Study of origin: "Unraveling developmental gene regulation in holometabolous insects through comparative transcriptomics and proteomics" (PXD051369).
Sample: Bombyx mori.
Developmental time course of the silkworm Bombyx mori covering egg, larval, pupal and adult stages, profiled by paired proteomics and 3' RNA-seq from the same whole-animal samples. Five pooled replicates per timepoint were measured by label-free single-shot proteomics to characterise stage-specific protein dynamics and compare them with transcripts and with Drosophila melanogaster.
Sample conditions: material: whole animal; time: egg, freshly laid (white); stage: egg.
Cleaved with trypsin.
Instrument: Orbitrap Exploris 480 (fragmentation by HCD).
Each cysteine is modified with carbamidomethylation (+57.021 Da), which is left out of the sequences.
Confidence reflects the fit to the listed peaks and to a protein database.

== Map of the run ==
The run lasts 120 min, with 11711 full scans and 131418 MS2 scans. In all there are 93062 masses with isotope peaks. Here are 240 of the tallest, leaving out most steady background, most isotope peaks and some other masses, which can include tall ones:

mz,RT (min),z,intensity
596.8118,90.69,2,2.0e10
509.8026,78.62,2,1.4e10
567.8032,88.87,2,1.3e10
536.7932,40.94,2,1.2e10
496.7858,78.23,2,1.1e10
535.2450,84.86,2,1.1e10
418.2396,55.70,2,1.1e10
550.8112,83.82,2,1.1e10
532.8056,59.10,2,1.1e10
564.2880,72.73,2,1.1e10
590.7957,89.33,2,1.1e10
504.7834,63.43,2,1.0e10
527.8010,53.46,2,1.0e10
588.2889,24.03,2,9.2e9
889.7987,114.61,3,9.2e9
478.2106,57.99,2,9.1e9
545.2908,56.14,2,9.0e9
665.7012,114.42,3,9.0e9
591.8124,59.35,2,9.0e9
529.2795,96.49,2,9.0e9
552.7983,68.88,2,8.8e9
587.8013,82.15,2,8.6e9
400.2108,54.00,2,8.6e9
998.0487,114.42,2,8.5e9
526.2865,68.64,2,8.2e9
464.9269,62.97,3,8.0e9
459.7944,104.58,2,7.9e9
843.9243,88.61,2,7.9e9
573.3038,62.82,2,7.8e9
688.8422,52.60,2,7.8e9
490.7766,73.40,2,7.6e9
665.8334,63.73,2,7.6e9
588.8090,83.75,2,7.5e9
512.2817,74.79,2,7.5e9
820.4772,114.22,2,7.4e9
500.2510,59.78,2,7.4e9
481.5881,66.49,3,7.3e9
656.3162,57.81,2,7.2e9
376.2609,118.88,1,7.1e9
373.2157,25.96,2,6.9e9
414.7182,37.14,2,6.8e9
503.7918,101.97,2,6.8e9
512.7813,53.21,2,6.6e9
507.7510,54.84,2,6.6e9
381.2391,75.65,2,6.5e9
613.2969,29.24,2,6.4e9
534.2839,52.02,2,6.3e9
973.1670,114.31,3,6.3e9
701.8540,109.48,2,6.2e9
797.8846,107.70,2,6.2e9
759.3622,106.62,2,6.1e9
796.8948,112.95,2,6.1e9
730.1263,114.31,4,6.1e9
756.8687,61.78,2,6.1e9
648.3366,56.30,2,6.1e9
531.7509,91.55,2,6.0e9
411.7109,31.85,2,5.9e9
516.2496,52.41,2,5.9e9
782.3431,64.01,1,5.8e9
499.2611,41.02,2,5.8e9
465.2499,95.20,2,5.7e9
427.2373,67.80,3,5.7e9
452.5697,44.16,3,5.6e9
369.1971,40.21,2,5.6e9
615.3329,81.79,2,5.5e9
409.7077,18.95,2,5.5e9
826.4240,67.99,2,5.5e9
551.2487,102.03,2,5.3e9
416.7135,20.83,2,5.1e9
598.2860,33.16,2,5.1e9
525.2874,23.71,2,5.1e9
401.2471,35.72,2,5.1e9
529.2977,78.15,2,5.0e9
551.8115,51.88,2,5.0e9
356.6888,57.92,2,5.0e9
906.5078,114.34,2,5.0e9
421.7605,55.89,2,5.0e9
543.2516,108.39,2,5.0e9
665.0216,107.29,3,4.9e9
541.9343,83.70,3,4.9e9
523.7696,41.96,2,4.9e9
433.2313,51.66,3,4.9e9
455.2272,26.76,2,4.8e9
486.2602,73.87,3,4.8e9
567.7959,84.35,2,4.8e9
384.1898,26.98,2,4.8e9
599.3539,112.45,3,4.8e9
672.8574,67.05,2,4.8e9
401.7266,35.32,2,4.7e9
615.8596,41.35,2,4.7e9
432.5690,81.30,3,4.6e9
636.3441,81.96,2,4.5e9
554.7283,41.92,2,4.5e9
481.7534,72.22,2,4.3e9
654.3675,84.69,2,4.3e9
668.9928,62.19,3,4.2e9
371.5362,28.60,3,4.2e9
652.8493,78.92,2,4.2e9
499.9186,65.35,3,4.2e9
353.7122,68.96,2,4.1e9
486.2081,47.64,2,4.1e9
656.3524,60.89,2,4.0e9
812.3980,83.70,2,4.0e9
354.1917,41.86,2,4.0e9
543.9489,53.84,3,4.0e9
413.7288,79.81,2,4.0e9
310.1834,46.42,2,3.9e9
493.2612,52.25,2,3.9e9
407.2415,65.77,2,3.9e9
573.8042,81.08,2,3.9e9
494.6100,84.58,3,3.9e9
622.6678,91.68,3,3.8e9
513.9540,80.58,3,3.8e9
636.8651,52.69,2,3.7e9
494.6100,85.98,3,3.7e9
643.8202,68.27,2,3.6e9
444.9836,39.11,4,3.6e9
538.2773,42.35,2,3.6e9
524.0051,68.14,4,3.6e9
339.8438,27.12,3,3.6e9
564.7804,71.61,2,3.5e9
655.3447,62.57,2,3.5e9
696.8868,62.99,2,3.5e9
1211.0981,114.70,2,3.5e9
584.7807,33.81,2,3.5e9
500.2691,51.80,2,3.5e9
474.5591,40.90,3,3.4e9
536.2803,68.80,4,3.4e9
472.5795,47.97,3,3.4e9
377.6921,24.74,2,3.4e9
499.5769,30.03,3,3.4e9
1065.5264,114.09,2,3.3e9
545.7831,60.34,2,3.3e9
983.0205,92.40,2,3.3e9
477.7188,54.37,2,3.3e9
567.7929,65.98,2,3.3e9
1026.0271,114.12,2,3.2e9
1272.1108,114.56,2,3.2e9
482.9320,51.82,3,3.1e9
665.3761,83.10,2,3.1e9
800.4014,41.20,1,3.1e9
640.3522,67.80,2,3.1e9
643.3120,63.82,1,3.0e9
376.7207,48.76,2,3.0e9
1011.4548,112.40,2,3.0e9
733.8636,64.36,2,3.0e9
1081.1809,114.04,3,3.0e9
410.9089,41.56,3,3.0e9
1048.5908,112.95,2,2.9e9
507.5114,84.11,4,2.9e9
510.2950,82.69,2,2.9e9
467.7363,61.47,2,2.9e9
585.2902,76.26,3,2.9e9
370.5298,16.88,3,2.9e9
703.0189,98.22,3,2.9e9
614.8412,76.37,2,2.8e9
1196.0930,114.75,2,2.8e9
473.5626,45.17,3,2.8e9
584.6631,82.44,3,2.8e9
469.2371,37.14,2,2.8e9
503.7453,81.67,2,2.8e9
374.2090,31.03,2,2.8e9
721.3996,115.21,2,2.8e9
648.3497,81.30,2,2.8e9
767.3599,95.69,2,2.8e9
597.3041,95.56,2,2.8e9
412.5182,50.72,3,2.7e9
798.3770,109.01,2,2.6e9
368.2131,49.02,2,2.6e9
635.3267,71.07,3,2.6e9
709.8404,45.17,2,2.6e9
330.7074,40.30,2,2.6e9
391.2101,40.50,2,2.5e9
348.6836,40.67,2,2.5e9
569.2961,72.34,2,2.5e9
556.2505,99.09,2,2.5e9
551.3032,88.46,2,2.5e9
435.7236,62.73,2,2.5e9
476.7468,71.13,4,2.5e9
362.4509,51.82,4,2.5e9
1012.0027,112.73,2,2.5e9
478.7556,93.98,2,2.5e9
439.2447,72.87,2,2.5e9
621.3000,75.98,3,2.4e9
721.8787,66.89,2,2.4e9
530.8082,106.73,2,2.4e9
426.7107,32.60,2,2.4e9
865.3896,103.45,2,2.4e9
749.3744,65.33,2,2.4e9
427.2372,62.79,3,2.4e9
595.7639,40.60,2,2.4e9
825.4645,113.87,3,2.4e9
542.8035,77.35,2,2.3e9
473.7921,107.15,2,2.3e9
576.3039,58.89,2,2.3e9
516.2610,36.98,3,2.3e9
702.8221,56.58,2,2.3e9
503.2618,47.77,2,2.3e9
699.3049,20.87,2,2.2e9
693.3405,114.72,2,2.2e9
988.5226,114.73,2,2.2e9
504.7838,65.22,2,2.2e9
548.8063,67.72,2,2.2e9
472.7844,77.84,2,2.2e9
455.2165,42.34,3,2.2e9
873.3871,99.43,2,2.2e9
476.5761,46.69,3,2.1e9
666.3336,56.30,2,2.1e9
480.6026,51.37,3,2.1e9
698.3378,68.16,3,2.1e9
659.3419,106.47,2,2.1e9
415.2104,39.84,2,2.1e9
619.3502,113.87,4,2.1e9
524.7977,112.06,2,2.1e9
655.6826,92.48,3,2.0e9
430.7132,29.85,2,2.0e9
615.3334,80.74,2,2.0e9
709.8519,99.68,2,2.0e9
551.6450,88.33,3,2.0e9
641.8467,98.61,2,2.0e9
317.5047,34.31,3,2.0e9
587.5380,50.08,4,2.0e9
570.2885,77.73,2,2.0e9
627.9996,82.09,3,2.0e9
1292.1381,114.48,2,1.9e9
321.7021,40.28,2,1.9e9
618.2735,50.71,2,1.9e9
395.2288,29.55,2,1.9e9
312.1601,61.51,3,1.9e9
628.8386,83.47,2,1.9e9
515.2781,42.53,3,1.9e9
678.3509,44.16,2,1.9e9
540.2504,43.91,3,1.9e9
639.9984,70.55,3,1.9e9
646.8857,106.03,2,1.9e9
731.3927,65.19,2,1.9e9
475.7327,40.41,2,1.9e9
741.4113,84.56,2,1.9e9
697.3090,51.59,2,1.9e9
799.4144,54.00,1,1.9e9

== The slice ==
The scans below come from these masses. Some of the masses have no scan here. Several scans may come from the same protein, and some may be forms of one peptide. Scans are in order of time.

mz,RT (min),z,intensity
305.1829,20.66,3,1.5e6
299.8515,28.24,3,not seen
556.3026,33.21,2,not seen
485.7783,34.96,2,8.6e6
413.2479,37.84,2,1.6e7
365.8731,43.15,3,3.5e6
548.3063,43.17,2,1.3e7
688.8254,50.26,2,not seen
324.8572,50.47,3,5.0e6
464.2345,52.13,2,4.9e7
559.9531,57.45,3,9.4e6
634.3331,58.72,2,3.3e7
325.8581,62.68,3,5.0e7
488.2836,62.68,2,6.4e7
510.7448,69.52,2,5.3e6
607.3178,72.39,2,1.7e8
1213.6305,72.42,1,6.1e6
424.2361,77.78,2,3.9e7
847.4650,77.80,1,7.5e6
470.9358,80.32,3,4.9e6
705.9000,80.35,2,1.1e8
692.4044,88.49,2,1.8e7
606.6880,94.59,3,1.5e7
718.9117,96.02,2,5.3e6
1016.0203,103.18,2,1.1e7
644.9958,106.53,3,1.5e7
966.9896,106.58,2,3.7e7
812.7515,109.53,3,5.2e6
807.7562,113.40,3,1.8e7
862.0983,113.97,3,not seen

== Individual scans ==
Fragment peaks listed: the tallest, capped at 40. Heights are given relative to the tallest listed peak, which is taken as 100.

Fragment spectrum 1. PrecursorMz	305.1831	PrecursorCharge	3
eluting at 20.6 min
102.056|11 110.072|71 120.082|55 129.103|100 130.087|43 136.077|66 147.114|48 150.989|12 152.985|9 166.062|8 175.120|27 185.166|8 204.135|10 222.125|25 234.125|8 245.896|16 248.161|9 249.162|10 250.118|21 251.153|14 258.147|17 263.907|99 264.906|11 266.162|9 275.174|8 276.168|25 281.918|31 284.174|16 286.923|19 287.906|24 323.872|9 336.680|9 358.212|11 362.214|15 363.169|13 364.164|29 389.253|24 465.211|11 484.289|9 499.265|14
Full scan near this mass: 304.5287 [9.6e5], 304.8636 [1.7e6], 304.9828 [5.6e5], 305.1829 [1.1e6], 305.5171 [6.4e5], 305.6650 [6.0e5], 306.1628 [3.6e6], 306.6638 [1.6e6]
Peptide: KIHIM[Oxidation]AGK, probability 98%
From: Putative hydroxypyruvate isomerase (hyi, B0FPE7)
What each peak is: 110.072 (H immonium) | 129.103 (y1-H2O) | 130.087 (y1-NH3) | 147.114 (y1) | 204.135 (y2) | 258.147 (y3-NH3) | 275.174 (y3) | 336.680 (y6++) | 362.214 (b3-NH3)

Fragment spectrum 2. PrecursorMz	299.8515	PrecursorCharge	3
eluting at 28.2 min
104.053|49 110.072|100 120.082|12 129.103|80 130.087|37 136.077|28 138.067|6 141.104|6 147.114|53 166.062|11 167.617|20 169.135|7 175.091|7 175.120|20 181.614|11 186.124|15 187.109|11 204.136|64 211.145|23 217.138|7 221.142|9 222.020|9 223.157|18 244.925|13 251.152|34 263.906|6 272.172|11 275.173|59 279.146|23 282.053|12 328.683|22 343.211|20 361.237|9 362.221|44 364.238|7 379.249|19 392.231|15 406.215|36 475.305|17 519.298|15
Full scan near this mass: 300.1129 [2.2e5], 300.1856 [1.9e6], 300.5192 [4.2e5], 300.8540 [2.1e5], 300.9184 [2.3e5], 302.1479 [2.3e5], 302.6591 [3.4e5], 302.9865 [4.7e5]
Relative to scan 1, the neutral mass is about 15.99 Da lighter. Recurring here: that scan's y1, y2 and y3. Moved by the same mass, divided by the ion's charge: that scan's y6++ to 328.683.
Peptide: KIHIMAGK, probability 99%
From: Putative hydroxypyruvate isomerase (hyi, B0FPE7)
What each peak is: 104.053 (M immonium) | 110.072 (H immonium) | 129.103 (y1-H2O) | 130.087 (y1-NH3) | 147.114 (y1) | 181.614 (b3-NH3++) | 186.124 (y2-H2O) | 187.109 (y2-NH3) | 204.136 (y2) | 223.157 (IH-CO internal) | 251.152 (IH internal) | 275.173 (y3) | 328.683 (y6++) | 361.237 (b3-H2O) | 362.221 (b3-NH3) | 364.238 (IHI internal) | 379.249 (b3) | 406.215 (y4) | 475.305 (b4-NH3) | 519.298 (y5)

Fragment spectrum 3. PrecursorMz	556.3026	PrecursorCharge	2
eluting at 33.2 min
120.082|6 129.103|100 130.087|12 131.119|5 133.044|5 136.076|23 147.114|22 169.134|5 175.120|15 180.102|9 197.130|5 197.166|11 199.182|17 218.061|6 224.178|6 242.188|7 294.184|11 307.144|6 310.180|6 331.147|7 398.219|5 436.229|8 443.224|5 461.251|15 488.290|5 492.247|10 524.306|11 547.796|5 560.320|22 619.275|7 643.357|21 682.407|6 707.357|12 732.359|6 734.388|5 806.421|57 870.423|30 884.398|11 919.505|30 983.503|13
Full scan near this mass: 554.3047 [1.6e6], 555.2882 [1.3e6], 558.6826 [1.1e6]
Peptide: KLYM[Oxidation]VGQTR, probability 99%
From: Adenylate cyclase (692922, Q2F5T9)
What each peak is: 136.076 (Y immonium) | 175.120 (y1) | 224.178 (b2-H2O) | 242.188 (b2) | 461.251 (y4) | 488.290 (b4-CH4SO) | 524.306 (p-CH4SO++) | 547.796 (p-NH3++) | 560.320 (y5) | 643.357 (y6-CH4SO) | 707.357 (y6) | 806.421 (y7-CH4SO) | 870.423 (y7) | 919.505 (y8-CH4SO) | 983.503 (y8)

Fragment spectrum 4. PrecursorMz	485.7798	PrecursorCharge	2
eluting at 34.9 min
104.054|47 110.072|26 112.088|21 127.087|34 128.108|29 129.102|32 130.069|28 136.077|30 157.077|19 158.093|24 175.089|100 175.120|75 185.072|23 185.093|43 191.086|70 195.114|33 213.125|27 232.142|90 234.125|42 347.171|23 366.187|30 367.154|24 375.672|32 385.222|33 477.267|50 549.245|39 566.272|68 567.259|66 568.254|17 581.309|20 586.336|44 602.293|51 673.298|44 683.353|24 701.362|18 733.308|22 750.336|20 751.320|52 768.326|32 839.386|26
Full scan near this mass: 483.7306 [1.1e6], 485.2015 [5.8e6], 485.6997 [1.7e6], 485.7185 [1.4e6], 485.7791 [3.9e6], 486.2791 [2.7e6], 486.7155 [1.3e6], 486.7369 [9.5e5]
Peptide: RIDSPNLR, probability 99%
From: Putative hydroxypyruvate isomerase (hyi, B0FPE7)
What each peak is: 112.088 (R-NH3 immonium) | 158.093 (y1-NH3) | 175.120 (y1) | 385.222 (b3) | 477.267 (p-NH3++) | 586.336 (y5) | 683.353 (b6) | 701.362 (y6)

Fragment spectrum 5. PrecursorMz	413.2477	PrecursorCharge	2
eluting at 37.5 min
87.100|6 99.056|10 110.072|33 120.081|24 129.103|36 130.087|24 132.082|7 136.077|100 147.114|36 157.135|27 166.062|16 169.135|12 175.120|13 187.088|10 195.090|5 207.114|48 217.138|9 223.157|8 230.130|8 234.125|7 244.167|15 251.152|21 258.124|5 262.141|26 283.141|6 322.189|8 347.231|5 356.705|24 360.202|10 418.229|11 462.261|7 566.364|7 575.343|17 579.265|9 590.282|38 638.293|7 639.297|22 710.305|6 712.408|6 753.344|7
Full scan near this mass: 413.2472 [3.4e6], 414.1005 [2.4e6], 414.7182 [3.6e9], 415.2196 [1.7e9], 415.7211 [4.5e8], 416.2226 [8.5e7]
Peptide: IHIDTVK, probability 99%
From: Adenylate cyclase (692922, Q2F5T9)
What each peak is: 110.072 (H immonium) | 129.103 (y1-H2O) | 130.087 (y1-NH3) | 147.114 (y1) | 223.157 (a2) | 251.152 (b2) | 347.231 (y3) | 356.705 (y6++) | 462.261 (y4) | 575.343 (y5) | 712.408 (y6)

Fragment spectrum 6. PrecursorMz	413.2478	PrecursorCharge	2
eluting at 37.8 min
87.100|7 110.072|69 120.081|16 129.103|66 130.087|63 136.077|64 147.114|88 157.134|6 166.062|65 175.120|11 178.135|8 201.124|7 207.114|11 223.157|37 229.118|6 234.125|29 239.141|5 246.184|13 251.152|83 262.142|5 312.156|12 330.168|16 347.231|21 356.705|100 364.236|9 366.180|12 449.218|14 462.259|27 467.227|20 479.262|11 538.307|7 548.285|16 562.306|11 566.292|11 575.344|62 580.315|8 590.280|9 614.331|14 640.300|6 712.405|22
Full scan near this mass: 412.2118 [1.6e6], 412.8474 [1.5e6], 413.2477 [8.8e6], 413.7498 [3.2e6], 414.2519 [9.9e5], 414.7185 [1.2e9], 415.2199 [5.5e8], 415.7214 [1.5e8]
Same precursor as scan 5 and at about the same time. Recurring here: that scan's b2, y1, y3, y4, y5, y6 and y6++.
Peptide: IHIDTVK, probability 99%
From: Adenylate cyclase (692922, Q2F5T9)
What each peak is: 110.072 (H immonium) | 129.103 (y1-H2O) | 130.087 (y1-NH3) | 147.114 (y1) | 201.124 (TV internal) | 223.157 (a2) | 229.118 (ID internal) | 246.184 (y2) | 251.152 (b2) | 312.156 (IDT-H2O internal) | 330.168 (IDT internal) | 347.231 (y3) | 356.705 (y6++) | 364.236 (b3) | 366.180 (HID internal) | 462.259 (y4) | 467.227 (HIDT internal) | 479.262 (b4) | 562.306 (b5-H2O) | 575.344 (y5) | 580.315 (b5) | 712.405 (y6)

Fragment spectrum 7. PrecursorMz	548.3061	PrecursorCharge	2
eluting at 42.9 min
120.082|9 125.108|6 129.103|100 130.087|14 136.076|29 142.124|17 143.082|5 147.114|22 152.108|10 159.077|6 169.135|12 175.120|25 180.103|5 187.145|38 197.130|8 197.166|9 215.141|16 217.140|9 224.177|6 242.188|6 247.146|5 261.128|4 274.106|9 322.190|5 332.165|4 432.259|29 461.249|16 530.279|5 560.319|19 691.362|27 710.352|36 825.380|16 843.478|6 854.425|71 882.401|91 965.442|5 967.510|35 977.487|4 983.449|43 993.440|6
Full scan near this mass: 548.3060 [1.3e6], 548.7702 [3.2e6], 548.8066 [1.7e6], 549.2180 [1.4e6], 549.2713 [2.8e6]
Against scan 3, the neutral mass is about 15.99 Da lighter. Shared peaks include scan 3's b2, y1, y4 and y5. Shifted by that mass: scan 3's y6 to 691.362, y7 to 854.425, y8 to 967.510.
Peptide: KLYMVGQTR, probability 99%
From: Adenylate cyclase (692922, Q2F5T9)
What each peak is: 136.076 (Y immonium) | 175.120 (y1) | 224.177 (b2-H2O) | 242.188 (b2) | 461.249 (y4) | 560.319 (y5) | 691.362 (y6) | 854.425 (y7) | 967.510 (y8)

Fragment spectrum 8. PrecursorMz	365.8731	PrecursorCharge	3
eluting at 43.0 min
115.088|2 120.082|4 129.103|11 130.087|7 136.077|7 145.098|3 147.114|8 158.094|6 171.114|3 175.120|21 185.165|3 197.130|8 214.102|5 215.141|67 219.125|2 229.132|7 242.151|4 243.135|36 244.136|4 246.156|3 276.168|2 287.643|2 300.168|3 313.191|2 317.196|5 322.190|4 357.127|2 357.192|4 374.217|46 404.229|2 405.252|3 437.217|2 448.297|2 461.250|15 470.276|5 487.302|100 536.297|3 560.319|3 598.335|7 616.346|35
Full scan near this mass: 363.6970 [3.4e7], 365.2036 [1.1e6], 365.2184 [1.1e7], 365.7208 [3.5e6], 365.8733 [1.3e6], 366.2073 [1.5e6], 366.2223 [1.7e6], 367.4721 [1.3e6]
The same neutral mass as scan 7, in a different charge state and at about the same time. Shared peaks include scan 7's y1, y4 and y5.
Peptide: KLYMVGQTR, probability 90%
From: Adenylate cyclase (692922, Q2F5T9)
What each peak is: 136.077 (Y immonium) | 158.094 (y1-NH3) | 175.120 (y1) | 276.168 (y2) | 404.229 (y3) | 405.252 (b3) | 461.250 (y4) | 536.297 (b4) | 560.319 (y5)

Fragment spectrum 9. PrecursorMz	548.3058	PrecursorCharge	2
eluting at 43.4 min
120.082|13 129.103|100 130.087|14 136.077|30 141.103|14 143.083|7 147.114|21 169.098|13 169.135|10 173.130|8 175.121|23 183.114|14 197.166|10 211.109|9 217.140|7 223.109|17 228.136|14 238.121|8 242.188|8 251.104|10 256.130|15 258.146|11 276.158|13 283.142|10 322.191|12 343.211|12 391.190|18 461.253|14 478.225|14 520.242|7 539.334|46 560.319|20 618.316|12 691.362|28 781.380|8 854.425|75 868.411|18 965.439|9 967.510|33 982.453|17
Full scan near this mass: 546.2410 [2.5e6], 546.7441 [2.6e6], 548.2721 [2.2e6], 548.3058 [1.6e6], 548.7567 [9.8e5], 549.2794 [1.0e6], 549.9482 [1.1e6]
The same neutral mass as scan 8, in a different charge state and at about the same time. Recurring here: that scan's y1, y4 and y5.
Peptide: KLYMVGQTR, probability 99%
From: Adenylate cyclase (692922, Q2F5T9)
What each peak is: 136.077 (Y immonium) | 175.121 (y1) | 242.188 (b2) | 461.253 (y4) | 560.319 (y5) | 691.362 (y6) | 854.425 (y7) | 967.510 (y8)
Likely also present: INSYNIDEK (2+), giving 147.114 (y1) | 228.136 (b2) | 276.158 (y2) | 618.316 (y5) | 781.380 (y6) | 868.411 (y7) | 982.453 (y8)

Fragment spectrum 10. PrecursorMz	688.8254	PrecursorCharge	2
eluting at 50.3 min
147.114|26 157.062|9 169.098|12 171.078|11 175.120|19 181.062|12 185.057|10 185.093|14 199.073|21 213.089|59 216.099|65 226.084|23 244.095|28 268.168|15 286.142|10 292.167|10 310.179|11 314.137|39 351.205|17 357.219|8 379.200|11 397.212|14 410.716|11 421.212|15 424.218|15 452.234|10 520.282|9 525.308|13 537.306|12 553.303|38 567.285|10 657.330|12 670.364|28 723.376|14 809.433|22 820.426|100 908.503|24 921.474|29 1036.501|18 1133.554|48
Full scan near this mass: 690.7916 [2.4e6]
Peptide: NEPDTPGEINYK, probability 99%
From: Putative hydroxypyruvate isomerase (hyi, B0FPE7)
What each peak is: 147.114 (y1) | 185.093 (PD-CO internal) | 213.089 (PD internal) | 216.099 (a2) | 226.084 (b2-H2O) | 244.095 (b2) | 292.167 (y2-H2O) | 310.179 (y2) | 314.137 (PDT internal) | 397.212 (PGEI internal) | 410.716 (y7++) | 424.218 (y3) | 452.234 (y8-H2O++) | 520.282 (y4-NH3) | 537.306 (y4) | 567.285 (y10++) | 723.376 (y6) | 820.426 (y7) | 921.474 (y8) | 1036.501 (y9) | 1133.554 (y10)

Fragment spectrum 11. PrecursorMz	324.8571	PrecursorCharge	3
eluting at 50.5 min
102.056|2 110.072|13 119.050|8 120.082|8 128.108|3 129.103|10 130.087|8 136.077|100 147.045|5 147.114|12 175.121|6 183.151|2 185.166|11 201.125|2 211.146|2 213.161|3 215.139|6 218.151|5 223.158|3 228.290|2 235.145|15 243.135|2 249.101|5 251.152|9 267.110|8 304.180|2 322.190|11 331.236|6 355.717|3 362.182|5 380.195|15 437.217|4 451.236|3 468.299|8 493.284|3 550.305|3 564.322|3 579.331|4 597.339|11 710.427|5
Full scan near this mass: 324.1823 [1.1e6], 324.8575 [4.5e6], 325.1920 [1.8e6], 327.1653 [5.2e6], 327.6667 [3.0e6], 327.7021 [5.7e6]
Peptide: YVLEHLAK, probability 99%
From: Putative hydroxypyruvate isomerase (hyi, B0FPE7)
What each peak is: 102.056 (E immonium) | 110.072 (H immonium) | 129.103 (y1-H2O) | 130.087 (y1-NH3) | 136.077 (Y immonium) | 147.114 (y1) | 185.166 (VL-CO internal) | 201.125 (y2-NH3) | 213.161 (VL internal) | 215.139 (LE-CO internal) | 218.151 (y2) | 223.158 (HL-CO internal) | 235.145 (a2) | 243.135 (LE internal) | 249.101 (EH-H2O internal) | 251.152 (HL internal) | 267.110 (EH internal) | 322.190 (HLA internal) | 331.236 (y3) | 355.717 (y6++) | 362.182 (LEH-H2O internal) | 380.195 (LEH internal) | 451.236 (EHLA internal) | 468.299 (y4) | 493.284 (LEHL internal) | 579.331 (y5-H2O) | 597.339 (y5) | 710.427 (y6)

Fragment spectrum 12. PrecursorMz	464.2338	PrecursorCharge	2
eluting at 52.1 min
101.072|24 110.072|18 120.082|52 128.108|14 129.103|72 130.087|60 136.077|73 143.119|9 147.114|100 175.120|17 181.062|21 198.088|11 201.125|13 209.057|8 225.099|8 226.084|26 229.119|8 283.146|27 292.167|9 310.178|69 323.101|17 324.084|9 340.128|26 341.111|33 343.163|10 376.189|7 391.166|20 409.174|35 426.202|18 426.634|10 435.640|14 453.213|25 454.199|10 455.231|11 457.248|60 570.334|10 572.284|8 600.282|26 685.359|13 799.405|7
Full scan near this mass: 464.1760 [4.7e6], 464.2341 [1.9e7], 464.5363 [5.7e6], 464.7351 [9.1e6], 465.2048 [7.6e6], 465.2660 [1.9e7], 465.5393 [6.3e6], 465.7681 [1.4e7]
Peptide: QNDIFYK, probability 99%
From: Adenylate cyclase (692922, Q2F5T9)
What each peak is: 101.072 (a1) | 120.082 (F immonium) | 129.103 (y1-H2O) | 130.087 (y1-NH3) | 136.077 (Y immonium) | 147.114 (y1) | 201.125 (DI-CO internal) | 225.099 (b2-H2O) | 226.084 (b2-NH3) | 229.119 (DI internal) | 292.167 (y2-H2O) | 310.178 (y2) | 340.128 (b3-H2O) | 341.111 (b3-NH3) | 343.163 (NDI internal) | 376.189 (DIF internal) | 453.213 (b4-H2O) | 454.199 (b4-NH3) | 455.231 (p-H2O++) | 457.248 (y3) | 570.334 (y4) | 600.282 (b5-H2O) | 685.359 (y5) | 799.405 (y6)

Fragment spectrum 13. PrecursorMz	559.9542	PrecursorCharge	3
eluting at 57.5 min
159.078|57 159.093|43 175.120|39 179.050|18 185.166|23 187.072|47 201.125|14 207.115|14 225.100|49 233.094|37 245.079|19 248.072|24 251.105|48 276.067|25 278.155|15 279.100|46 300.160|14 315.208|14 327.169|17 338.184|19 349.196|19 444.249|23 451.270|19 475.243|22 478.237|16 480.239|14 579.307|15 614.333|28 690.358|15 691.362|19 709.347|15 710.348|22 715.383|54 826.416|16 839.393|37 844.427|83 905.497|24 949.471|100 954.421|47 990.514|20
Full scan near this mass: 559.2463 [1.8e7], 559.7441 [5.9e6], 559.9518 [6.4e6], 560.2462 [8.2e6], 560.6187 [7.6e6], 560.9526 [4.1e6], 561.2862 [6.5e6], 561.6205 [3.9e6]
Peptide: GEVGVTSVPGKEDEFK, probability 60%
From: Putative hydroxypyruvate isomerase (hyi, B0FPE7), if the peptide is right
What each peak is: 159.078 (a2) | 187.072 (b2) | 475.243 (y8++) | 826.416 (b9) | 949.471 (y8)

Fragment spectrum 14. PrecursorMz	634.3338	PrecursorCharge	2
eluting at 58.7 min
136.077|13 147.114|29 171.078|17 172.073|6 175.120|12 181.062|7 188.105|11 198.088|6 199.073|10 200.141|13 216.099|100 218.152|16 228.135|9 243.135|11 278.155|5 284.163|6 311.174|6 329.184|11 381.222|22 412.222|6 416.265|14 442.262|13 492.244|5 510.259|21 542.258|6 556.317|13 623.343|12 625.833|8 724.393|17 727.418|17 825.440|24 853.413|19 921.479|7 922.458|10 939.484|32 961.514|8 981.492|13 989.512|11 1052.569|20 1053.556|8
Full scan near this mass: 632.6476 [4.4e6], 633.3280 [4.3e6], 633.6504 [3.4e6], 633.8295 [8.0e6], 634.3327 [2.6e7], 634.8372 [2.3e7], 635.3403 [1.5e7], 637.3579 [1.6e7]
Peptide: TNLNTTIEYAK, probability 99%
From: Putative hydroxypyruvate isomerase (hyi, B0FPE7)
What each peak is: 136.077 (Y immonium) | 147.114 (y1) | 188.105 (a2) | 198.088 (b2-H2O) | 199.073 (b2-NH3) | 200.141 (y2-H2O) | 216.099 (b2) | 218.152 (y2) | 228.135 (NL internal) | 243.135 (IE internal) | 311.174 (b3-H2O) | 329.184 (b3) | 492.244 (y4-H2O) | 510.259 (y4) | 623.343 (y5) | 724.393 (y6) | 825.440 (y7) | 921.479 (y8-H2O) | 922.458 (y8-NH3) | 939.484 (y8) | 1052.569 (y9)

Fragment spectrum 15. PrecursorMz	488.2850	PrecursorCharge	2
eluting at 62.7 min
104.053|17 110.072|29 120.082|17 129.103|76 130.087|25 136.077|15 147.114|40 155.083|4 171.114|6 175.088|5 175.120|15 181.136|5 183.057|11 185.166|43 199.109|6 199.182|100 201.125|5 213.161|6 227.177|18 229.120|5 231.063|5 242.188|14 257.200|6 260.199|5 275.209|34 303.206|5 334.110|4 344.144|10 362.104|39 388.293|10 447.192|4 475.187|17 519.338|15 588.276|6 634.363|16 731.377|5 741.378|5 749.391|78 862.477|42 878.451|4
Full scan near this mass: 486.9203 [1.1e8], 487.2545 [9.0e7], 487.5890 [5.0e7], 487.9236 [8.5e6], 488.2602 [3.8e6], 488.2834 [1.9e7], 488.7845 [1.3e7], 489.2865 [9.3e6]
Peptide: LLDDMLKK, probability 99%
From: Adenylate cyclase (692922, Q2F5T9)
What each peak is: 104.053 (M immonium) | 129.103 (y1-H2O) | 130.087 (y1-NH3) | 147.114 (y1) | 199.182 (a2) | 201.125 (LD-CO internal) | 227.177 (b2) | 229.120 (LD internal) | 231.063 (DD internal) | 242.188 (LK internal) | 257.200 (y2-H2O) | 275.209 (y2) | 362.104 (DDM internal) | 388.293 (y3) | 475.187 (LDDM internal) | 519.338 (y4) | 588.276 (b5) | 634.363 (y5) | 731.377 (y6-H2O) | 749.391 (y6) | 862.477 (y7)

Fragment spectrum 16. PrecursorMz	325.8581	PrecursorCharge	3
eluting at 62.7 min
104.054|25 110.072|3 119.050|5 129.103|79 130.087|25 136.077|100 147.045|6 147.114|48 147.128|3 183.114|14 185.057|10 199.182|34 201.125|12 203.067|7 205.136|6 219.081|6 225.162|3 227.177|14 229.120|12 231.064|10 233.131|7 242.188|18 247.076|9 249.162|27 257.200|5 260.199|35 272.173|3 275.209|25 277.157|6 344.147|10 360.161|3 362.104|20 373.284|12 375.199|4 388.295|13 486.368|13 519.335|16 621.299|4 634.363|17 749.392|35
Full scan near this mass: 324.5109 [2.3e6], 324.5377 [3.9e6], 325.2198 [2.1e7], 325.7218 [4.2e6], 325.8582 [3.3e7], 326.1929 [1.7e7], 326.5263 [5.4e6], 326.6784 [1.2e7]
Same neutral mass as scan 15, in a different charge state and at about the same time. Shared peaks include scan 15's b2, y1, y2, y3, y4, y5 and y6.
Peptide: LLDDMLKK, probability 99%
From: Adenylate cyclase (692922, Q2F5T9)
What each peak is: 104.054 (M immonium) | 129.103 (y1-H2O) | 130.087 (y1-NH3) | 147.114 (y1) | 199.182 (a2) | 227.177 (b2) | 257.200 (y2-H2O) | 275.209 (y2) | 344.147 (LDD internal) | 360.161 (DML internal) | 362.104 (DDM internal) | 375.199 (y6++) | 388.295 (y3) | 519.335 (y4) | 634.363 (y5) | 749.392 (y6)

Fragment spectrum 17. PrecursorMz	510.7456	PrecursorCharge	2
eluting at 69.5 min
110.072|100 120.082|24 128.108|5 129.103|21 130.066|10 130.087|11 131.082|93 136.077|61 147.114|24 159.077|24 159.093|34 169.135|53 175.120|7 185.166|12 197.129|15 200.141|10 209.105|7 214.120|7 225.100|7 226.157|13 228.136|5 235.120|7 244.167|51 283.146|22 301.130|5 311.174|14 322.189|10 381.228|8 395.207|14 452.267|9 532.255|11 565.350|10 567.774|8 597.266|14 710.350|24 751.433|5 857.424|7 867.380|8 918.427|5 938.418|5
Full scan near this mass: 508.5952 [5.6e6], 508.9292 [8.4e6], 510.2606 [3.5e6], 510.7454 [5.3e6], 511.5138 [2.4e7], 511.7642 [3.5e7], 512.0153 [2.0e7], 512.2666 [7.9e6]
Peptide: YFLSDYGR, probability 99%
From: Putative hydroxypyruvate isomerase (hyi, B0FPE7)
What each peak is: 120.082 (F immonium) | 136.077 (Y immonium) | 175.120 (y1) | 283.146 (a2) | 395.207 (y3) | 597.266 (y5) | 710.350 (y6) | 857.424 (y7)

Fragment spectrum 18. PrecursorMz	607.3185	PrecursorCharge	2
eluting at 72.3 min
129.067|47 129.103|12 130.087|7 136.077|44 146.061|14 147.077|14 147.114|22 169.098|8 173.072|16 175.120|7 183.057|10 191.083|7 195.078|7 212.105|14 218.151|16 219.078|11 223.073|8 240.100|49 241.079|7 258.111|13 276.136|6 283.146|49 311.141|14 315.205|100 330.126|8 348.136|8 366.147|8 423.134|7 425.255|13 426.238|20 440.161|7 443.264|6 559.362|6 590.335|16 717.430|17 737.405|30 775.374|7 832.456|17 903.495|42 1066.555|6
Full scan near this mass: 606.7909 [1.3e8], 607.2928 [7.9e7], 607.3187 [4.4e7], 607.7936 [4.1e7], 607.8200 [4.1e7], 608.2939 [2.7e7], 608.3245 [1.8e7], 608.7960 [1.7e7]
Peptide: FYADSAATLVR, probability 99%
From: Adenylate cyclase (692922, Q2F5T9)
What each peak is: 136.077 (Y immonium) | 175.120 (y1) | 283.146 (a2) | 311.141 (b2) | 559.362 (y5) | 717.430 (y7) | 832.456 (y8) | 903.495 (y9) | 1066.555 (y10)

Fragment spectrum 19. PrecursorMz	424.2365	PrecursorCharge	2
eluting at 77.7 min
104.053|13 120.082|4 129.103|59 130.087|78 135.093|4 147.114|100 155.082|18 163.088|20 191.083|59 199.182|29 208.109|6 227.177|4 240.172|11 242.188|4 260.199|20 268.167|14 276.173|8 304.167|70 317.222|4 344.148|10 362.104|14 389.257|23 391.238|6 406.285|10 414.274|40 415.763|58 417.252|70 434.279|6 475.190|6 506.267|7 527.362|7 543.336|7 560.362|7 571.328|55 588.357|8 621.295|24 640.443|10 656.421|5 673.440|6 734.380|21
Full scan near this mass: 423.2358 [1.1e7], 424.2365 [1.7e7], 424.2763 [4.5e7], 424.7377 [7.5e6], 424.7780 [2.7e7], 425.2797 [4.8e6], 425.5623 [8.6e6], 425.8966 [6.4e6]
Compared with scan 16, this peptide measures about 128.09 Da lighter. The peaks in common include scan 16's b2 and y1. Shifted by that mass: that scan's y3 to 260.199 (y2 here), y4 to 391.238 (y3 here), y5 to 506.267 (y4 here), y6 to 621.295 (y5 here).
Peptide: LLDDMLK, probability 99%
From: Adenylate cyclase (692922, Q2F5T9)
What each peak is: 104.053 (M immonium) | 129.103 (y1-H2O) | 130.087 (y1-NH3) | 147.114 (y1) | 199.182 (a2) | 227.177 (b2) | 242.188 (y2-H2O) | 260.199 (y2) | 344.148 (LDD internal) | 362.104 (DDM internal) | 391.238 (y3) | 475.190 (LDDM internal) | 506.267 (y4) | 621.295 (y5) | 734.380 (y6)

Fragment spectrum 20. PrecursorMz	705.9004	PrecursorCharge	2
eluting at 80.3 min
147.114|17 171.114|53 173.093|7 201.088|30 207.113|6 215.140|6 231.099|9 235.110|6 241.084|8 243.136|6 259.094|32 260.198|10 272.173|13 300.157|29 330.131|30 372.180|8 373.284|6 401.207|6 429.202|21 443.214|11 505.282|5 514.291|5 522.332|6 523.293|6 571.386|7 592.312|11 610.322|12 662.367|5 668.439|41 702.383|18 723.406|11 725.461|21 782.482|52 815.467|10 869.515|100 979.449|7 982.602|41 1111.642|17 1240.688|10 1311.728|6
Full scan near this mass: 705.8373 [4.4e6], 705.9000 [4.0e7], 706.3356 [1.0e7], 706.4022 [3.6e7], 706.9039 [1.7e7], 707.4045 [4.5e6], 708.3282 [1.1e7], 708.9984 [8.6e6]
Peptide: VAEELSGGPPTLIK, probability 99%
From: Adenylate cyclase (692922, Q2F5T9)
What each peak is: 147.114 (y1) | 171.114 (b2) | 173.093 (AE-CO internal) | 201.088 (AE internal) | 215.140 (TL internal) | 231.099 (EE-CO internal) | 241.084 (EE-H2O internal) | 243.136 (EL internal) | 259.094 (EE internal) | 260.198 (y2) | 300.157 (b3) | 330.131 (AEE internal) | 372.180 (EEL internal) | 373.284 (y3) | 401.207 (a4) | 429.202 (b4) | 443.214 (AEEL internal) | 522.332 (PPTLI internal) | 571.386 (y5) | 668.439 (y6) | 725.461 (y7) | 782.482 (y8) | 869.515 (y9) | 982.602 (y10) | 1111.642 (y11) | 1240.688 (y12) | 1311.728 (y13)

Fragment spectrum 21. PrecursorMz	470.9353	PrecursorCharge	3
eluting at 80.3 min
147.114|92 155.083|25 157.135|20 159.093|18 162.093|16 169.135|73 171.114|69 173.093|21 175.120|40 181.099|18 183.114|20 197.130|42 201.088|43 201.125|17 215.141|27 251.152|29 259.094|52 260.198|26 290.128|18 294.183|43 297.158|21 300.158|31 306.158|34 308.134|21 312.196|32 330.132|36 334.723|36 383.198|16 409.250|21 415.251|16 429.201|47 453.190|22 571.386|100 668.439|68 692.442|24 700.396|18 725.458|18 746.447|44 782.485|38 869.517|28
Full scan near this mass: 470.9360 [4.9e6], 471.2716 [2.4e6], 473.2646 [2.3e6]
The same neutral mass as scan 20, in a different charge state and at about the same time. Recurring here: scan 20's b4, y1, y2, y5, y6, y7, y8 and y9.
Peptide: VAEELSGGPPTLIK, probability 99%
From: Adenylate cyclase (692922, Q2F5T9)
What each peak is: 147.114 (y1) | 155.083 (GP internal) | 171.114 (b2) | 173.093 (AE-CO internal) | 183.114 (LS-H2O internal) | 197.130 (TL-H2O internal) | 201.088 (AE internal) | 201.125 (LS internal) | 215.141 (TL internal) | 259.094 (EE internal) | 260.198 (y2) | 294.183 (PTL-H2O internal) | 300.158 (b3) | 312.196 (PTL internal) | 330.132 (AEE internal) | 334.723 (y6++) | 409.250 (PPTL internal) | 429.201 (b4) | 571.386 (y5) | 668.439 (y6) | 725.458 (y7) | 782.485 (y8) | 869.517 (y9)

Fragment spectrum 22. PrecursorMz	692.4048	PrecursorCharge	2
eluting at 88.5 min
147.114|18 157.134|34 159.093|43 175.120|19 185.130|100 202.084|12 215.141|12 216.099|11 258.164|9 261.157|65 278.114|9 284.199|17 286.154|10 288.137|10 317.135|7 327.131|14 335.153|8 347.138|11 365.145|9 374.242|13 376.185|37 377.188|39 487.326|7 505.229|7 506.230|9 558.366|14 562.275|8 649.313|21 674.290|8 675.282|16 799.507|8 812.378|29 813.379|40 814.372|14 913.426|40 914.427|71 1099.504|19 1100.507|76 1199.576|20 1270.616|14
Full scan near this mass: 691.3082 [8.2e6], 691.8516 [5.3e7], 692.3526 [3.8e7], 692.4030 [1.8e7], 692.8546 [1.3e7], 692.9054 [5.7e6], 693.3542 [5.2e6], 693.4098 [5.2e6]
Peptide: QSAGLQQIAINLK, probability 90%
From: Putative hydroxypyruvate isomerase (hyi, B0FPE7)
What each peak is: 147.114 (y1) | 216.099 (b2) | 327.131 (b4-NH3) | 374.242 (y3) | 487.326 (y4) | 558.366 (y5) | 799.507 (y7)
Likely also present: IAVWTYSNLCR (2+), giving 175.120 (y1) | 185.130 (b2) | 284.199 (b3) | 335.153 (y2) | 649.313 (y5) | 812.378 (y6) | 913.426 (y7) | 1099.504 (y8)

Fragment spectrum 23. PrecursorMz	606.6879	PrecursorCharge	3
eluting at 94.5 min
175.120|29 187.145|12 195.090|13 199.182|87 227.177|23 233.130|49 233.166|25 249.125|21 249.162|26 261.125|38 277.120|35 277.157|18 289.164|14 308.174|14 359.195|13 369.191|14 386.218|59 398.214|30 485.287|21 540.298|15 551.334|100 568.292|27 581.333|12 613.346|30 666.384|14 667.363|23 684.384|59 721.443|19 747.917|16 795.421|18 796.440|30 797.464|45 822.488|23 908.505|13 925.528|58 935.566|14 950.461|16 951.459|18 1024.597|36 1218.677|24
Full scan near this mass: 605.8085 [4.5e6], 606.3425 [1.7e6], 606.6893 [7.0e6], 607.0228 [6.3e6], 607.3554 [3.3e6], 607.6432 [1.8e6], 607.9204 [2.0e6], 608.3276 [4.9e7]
Peptide: LLPYIGHVQIAQVPNR, probability 99%
From: Putative hydroxypyruvate isomerase (hyi, B0FPE7)
What each peak is: 175.120 (y1) | 195.090 (GH internal) | 199.182 (a2) | 227.177 (b2) | 233.130 (PY-CO internal) | 249.162 (YI-CO internal) | 261.125 (PY internal) | 277.157 (YI internal) | 289.164 (y2) | 308.174 (IGH internal) | 369.191 (y3-NH3) | 386.218 (y3) | 485.287 (y4) | 568.292 (PYIGH internal) | 581.333 (y10++) | 613.346 (y5) | 666.384 (y12++) | 667.363 (y6-NH3) | 684.384 (y6) | 747.917 (y13++) | 796.440 (y14++) | 797.464 (y7) | 908.505 (y8-NH3) | 925.528 (y8) | 1024.597 (y9) | 1218.677 (y11)

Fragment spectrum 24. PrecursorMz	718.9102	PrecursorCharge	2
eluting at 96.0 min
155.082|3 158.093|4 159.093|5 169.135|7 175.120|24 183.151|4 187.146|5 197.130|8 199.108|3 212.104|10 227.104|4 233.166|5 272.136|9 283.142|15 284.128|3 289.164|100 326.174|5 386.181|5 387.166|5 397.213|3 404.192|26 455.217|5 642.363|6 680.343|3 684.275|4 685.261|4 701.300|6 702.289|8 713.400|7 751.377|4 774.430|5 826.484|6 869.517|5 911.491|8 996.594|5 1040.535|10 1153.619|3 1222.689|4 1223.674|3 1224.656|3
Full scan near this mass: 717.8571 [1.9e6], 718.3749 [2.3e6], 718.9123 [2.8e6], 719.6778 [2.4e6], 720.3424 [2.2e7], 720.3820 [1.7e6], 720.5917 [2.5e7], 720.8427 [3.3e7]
Peptide: TLPEGLLAPEQIR, probability 90%
What each peak is: 158.093 (y1-NH3) | 175.120 (y1) | 187.146 (a2) | 197.130 (b2-H2O) | 642.363 (y5) | 713.400 (y6) | 826.484 (y7) | 996.594 (y9) | 1222.689 (y11)

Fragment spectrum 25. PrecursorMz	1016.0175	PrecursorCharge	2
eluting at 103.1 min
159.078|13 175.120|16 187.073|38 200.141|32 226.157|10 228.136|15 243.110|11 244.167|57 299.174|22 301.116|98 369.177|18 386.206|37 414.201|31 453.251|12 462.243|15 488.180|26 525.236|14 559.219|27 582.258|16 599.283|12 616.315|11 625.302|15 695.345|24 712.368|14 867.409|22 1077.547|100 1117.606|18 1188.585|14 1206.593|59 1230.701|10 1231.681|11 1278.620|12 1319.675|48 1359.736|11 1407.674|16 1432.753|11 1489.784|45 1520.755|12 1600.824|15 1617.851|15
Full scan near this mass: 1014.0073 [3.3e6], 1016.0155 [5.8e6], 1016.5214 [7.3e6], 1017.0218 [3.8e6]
Peptide: GENIQGLIEPINQYSMPK, probability 99%
From: Putative hydroxypyruvate isomerase (hyi, B0FPE7)
What each peak is: 159.078 (a2) | 187.073 (b2) | 200.141 (NI-CO internal) | 226.157 (y2-H2O) | 228.136 (NI internal) | 243.110 (NQ internal) | 244.167 (y2) | 299.174 (IQG internal) | 301.116 (b3) | 386.206 (a4) | 414.201 (b4) | 453.251 (PINQ internal) | 462.243 (y4) | 525.236 (b5-NH3) | 582.258 (b6-NH3) | 599.283 (b6) | 616.315 (PINQY internal) | 625.302 (y5) | 695.345 (b7-NH3) | 712.368 (b7) | 867.409 (y7) | 1077.547 (y9) | 1188.585 (y10-H2O) | 1206.593 (y10) | 1319.675 (y11) | 1432.753 (y12) | 1489.784 (y13) | 1600.824 (y14-NH3) | 1617.851 (y14)

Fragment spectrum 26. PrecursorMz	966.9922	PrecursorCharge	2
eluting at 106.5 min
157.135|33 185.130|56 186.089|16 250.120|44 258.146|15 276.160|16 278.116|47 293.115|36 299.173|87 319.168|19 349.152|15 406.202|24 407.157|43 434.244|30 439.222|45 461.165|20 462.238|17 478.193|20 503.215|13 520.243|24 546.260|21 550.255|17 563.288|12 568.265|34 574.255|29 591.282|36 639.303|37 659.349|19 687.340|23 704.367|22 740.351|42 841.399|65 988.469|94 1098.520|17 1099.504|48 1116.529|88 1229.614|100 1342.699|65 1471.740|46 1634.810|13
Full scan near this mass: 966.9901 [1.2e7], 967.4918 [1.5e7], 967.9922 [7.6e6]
Peptide: LANYELLQFTTAEYEK, probability 99%
From: Adenylate cyclase (692922, Q2F5T9)
What each peak is: 157.135 (a2) | 185.130 (b2) | 186.089 (AN internal) | 250.120 (NY-CO internal) | 258.146 (y2-H2O) | 276.160 (y2) | 278.116 (NY internal) | 293.115 (YE internal) | 299.173 (b3) | 349.152 (ANY internal) | 406.202 (YEL internal) | 407.157 (NYE internal) | 434.244 (a4) | 439.222 (y3) | 462.238 (b4) | 478.193 (ANYE internal) | 520.243 (NYEL internal) | 550.255 (y4-H2O) | 563.288 (a5) | 568.265 (y4) | 574.255 (b5-NH3) | 591.282 (b5) | 639.303 (y5) | 687.340 (b6-NH3) | 704.367 (b6) | 740.351 (y6) | 841.399 (y7) | 988.469 (y8) | 1098.520 (y9-H2O) | 1099.504 (y9-NH3) | 1116.529 (y9) | 1229.614 (y10) | 1342.699 (y11) | 1471.740 (y12) | 1634.810 (y13)

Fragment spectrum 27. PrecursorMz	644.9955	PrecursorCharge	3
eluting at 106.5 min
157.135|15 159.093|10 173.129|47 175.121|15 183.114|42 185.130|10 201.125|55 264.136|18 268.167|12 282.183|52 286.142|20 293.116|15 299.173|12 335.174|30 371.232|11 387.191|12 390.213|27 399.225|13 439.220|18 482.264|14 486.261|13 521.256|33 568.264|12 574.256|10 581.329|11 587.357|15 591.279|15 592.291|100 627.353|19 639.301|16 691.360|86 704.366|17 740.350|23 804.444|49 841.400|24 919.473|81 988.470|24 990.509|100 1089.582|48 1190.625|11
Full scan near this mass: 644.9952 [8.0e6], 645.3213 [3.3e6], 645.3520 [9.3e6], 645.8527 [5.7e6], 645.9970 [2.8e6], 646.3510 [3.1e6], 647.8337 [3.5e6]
The same neutral mass as scan 26, in a different charge state and at about the same time. The peaks in common include scan 26's b5, b6, y3, y4, y5, y6, y7 and y8.
Peptide: LANYELLQFTTAEYEK, probability 99%
From: Adenylate cyclase (692922, Q2F5T9)
What each peak is: 157.135 (a2) | 185.130 (b2) | 299.173 (b3) | 439.220 (y3) | 568.264 (y4) | 574.256 (b5-NH3) | 591.279 (b5) | 639.301 (y5) | 704.366 (b6) | 740.350 (y6) | 841.400 (y7) | 988.470 (y8)
Likely also present: VTVADLVAMGTGR (2+), giving 175.121 (y1) | 201.125 (b2) | 371.232 (b4) | 390.213 (y4) | 486.261 (b5) | 521.256 (y5) | 592.291 (y6) | 691.360 (y7) | 804.444 (y8) | 919.473 (y9) | 990.509 (y10) | 1089.582 (y11) | 1190.625 (y12)

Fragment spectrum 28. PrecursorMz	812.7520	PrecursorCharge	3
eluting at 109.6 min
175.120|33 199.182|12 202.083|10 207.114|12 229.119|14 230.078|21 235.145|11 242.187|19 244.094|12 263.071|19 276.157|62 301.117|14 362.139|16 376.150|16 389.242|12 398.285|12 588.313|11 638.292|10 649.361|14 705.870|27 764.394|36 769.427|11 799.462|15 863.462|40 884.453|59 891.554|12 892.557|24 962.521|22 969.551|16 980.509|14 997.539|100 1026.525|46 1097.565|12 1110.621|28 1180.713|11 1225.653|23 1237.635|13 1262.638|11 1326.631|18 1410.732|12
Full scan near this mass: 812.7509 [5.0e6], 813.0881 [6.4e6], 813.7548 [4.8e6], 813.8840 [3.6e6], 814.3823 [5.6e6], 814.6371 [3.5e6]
Peptide: KLGVQNEDLIDNAYVDM[Oxidation]LLKE, probability 99%
From: Adenylate cyclase (692922, Q2F5T9)
What each peak is: 202.083 (DN-CO internal) | 229.119 (DL internal) | 230.078 (DN internal) | 242.187 (b2) | 244.094 (NE internal) | 263.071 (DM[Oxidation] internal) | 276.157 (y2) | 301.117 (DNA internal) | 362.139 (VDM[Oxidation] internal) | 389.242 (y3) | 649.361 (y5) | 705.870 (b13++) | 764.394 (y6) | 769.427 (b7) | 799.462 (y7-CH4SO) | 863.462 (y7) | 884.453 (b8) | 962.521 (y8-CH4SO) | 980.509 (b9-NH3) | 997.539 (b9) | 1026.525 (y8) | 1097.565 (y9) | 1110.621 (b10) | 1225.653 (b11) | 1262.638 (y11-CH4SO) | 1326.631 (y11) | 1410.732 (b13)

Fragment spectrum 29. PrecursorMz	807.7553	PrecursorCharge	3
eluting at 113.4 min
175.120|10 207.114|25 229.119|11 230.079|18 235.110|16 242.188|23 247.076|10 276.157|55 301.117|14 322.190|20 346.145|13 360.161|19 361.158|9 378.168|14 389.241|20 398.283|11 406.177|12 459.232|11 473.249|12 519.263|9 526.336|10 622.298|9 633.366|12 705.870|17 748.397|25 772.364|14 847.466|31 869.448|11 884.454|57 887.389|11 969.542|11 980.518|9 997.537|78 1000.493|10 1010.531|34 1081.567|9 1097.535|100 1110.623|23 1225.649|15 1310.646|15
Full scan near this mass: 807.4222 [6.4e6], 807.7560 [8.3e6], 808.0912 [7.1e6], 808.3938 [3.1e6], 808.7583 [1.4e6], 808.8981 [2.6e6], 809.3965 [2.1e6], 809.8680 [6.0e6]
Peptide: KLGVQNEDLIDNAYVDMLLKE via the M+1 peak, probability 99%
From: Adenylate cyclase (692922, Q2F5T9)
What each peak is: 207.114 (AY-CO internal) | 229.119 (DL internal) | 230.079 (DN internal) | 235.110 (AY internal) | 242.188 (b2) | 247.076 (DM internal) | 276.157 (y2) | 301.117 (DNA internal) | 346.145 (VDM internal) | 360.161 (DML internal) | 378.168 (YVD internal) | 389.241 (y3) | 398.283 (b4) | 459.232 (VDML internal) | 473.249 (DMLL internal) | 526.336 (b5) | 633.366 (y5) | 705.870 (b13++) | 748.397 (y6) | 847.466 (y7) | 884.454 (b8) | 969.542 (a9) | 980.518 (b9-NH3) | 997.537 (b9) | 1010.531 (y8) | 1081.567 (y9) | 1110.623 (b10) | 1225.649 (b11) | 1310.646 (y11)

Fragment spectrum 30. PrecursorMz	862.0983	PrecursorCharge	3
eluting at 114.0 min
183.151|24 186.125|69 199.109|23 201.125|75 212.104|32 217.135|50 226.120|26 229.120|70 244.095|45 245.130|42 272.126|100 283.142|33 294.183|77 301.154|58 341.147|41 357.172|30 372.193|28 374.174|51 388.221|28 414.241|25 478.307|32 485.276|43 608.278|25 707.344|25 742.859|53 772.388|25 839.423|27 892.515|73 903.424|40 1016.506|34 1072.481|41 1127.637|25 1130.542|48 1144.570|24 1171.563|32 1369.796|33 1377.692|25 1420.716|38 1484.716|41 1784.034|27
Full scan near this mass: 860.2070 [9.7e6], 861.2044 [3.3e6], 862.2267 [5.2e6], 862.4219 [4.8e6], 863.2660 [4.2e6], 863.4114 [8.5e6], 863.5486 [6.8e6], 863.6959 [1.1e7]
Peptide: DLGHFMELEVVLAPEQTVEDGQK, probability 60%
From: Adenylate cyclase (692922, Q2F5T9), if the peptide is right
What each peak is: 201.125 (a2) | 212.104 (b4++) | 229.120 (b2) | 1072.481 (b9) | 1130.542 (y10) | 1171.563 (b10)

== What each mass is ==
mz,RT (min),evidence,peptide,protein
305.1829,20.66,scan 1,KIHIM[Oxidation]AGK,hyi
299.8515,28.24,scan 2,KIHIMAGK,hyi
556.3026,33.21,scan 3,KLYM[Oxidation]VGQTR,Adenylate cyclase (Q2F5T9)
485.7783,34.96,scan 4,RIDSPNLR,hyi
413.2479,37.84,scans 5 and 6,IHIDTVK,Adenylate cyclase (Q2F5T9)
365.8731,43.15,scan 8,KLYMVGQTR,Adenylate cyclase (Q2F5T9)
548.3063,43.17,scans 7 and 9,KLYMVGQTR,Adenylate cyclase (Q2F5T9)
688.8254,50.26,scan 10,NEPDTPGEINYK,hyi
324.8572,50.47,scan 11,YVLEHLAK,hyi
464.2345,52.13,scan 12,QNDIFYK,Adenylate cyclase (Q2F5T9)
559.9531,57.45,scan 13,GEVGVTSVPGKEDEFK (uncertain),"hyi, if the peptide is right"
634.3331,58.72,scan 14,TNLNTTIEYAK,hyi
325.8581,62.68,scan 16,LLDDMLKK,Adenylate cyclase (Q2F5T9)
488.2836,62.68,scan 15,LLDDMLKK,Adenylate cyclase (Q2F5T9)
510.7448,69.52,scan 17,YFLSDYGR,hyi
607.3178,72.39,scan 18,FYADSAATLVR,Adenylate cyclase (Q2F5T9)
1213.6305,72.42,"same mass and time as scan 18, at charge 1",FYADSAATLVR,Adenylate cyclase (Q2F5T9)
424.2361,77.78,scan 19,LLDDMLK,Adenylate cyclase (Q2F5T9)
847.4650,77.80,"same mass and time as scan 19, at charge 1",LLDDMLK,Adenylate cyclase (Q2F5T9)
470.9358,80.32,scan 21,VAEELSGGPPTLIK,Adenylate cyclase (Q2F5T9)
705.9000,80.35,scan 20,VAEELSGGPPTLIK,Adenylate cyclase (Q2F5T9)
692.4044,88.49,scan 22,QSAGLQQIAINLK,hyi
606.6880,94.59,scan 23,LLPYIGHVQIAQVPNR,hyi
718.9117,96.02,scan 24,TLPEGLLAPEQIR,-
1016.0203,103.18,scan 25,GENIQGLIEPINQYSMPK,hyi
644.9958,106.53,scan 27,LANYELLQFTTAEYEK,Adenylate cyclase (Q2F5T9)
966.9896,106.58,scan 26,LANYELLQFTTAEYEK,Adenylate cyclase (Q2F5T9)
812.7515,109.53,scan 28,KLGVQNEDLIDNAYVDM[Oxidation]LLKE,Adenylate cyclase (Q2F5T9)
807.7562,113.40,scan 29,KLGVQNEDLIDNAYVDMLLKE via the M+1 peak,Adenylate cyclase (Q2F5T9)
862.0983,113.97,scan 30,DLGHFMELEVVLAPEQTVEDGQK (uncertain),"Adenylate cyclase (Q2F5T9), if the peptide is right"

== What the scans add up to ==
- Scans 1, 2, 4, 10, 11, 14, 17, 22, 23 and 25: 9 peptides of Putative hydroxypyruvate isomerase (hyi, B0FPE7). These scans cover residues 50-62, 85-95, 101-108, 133-158, 165-172 and 194-229 of its 260 residues. Scan 13 may belong here too.
- Scans 3, 5, 6, 7, 8, 9, 12, 15, 16, 18, 19, 20, 21, 26, 27, 28 and 29: 9 peptides of Adenylate cyclase (692922, Q2F5T9). These scans cover residues 19-39, 49-59, 70-85, 88-95, 108-123 and 154-174 of its 174 residues. Scan 30 may belong here too.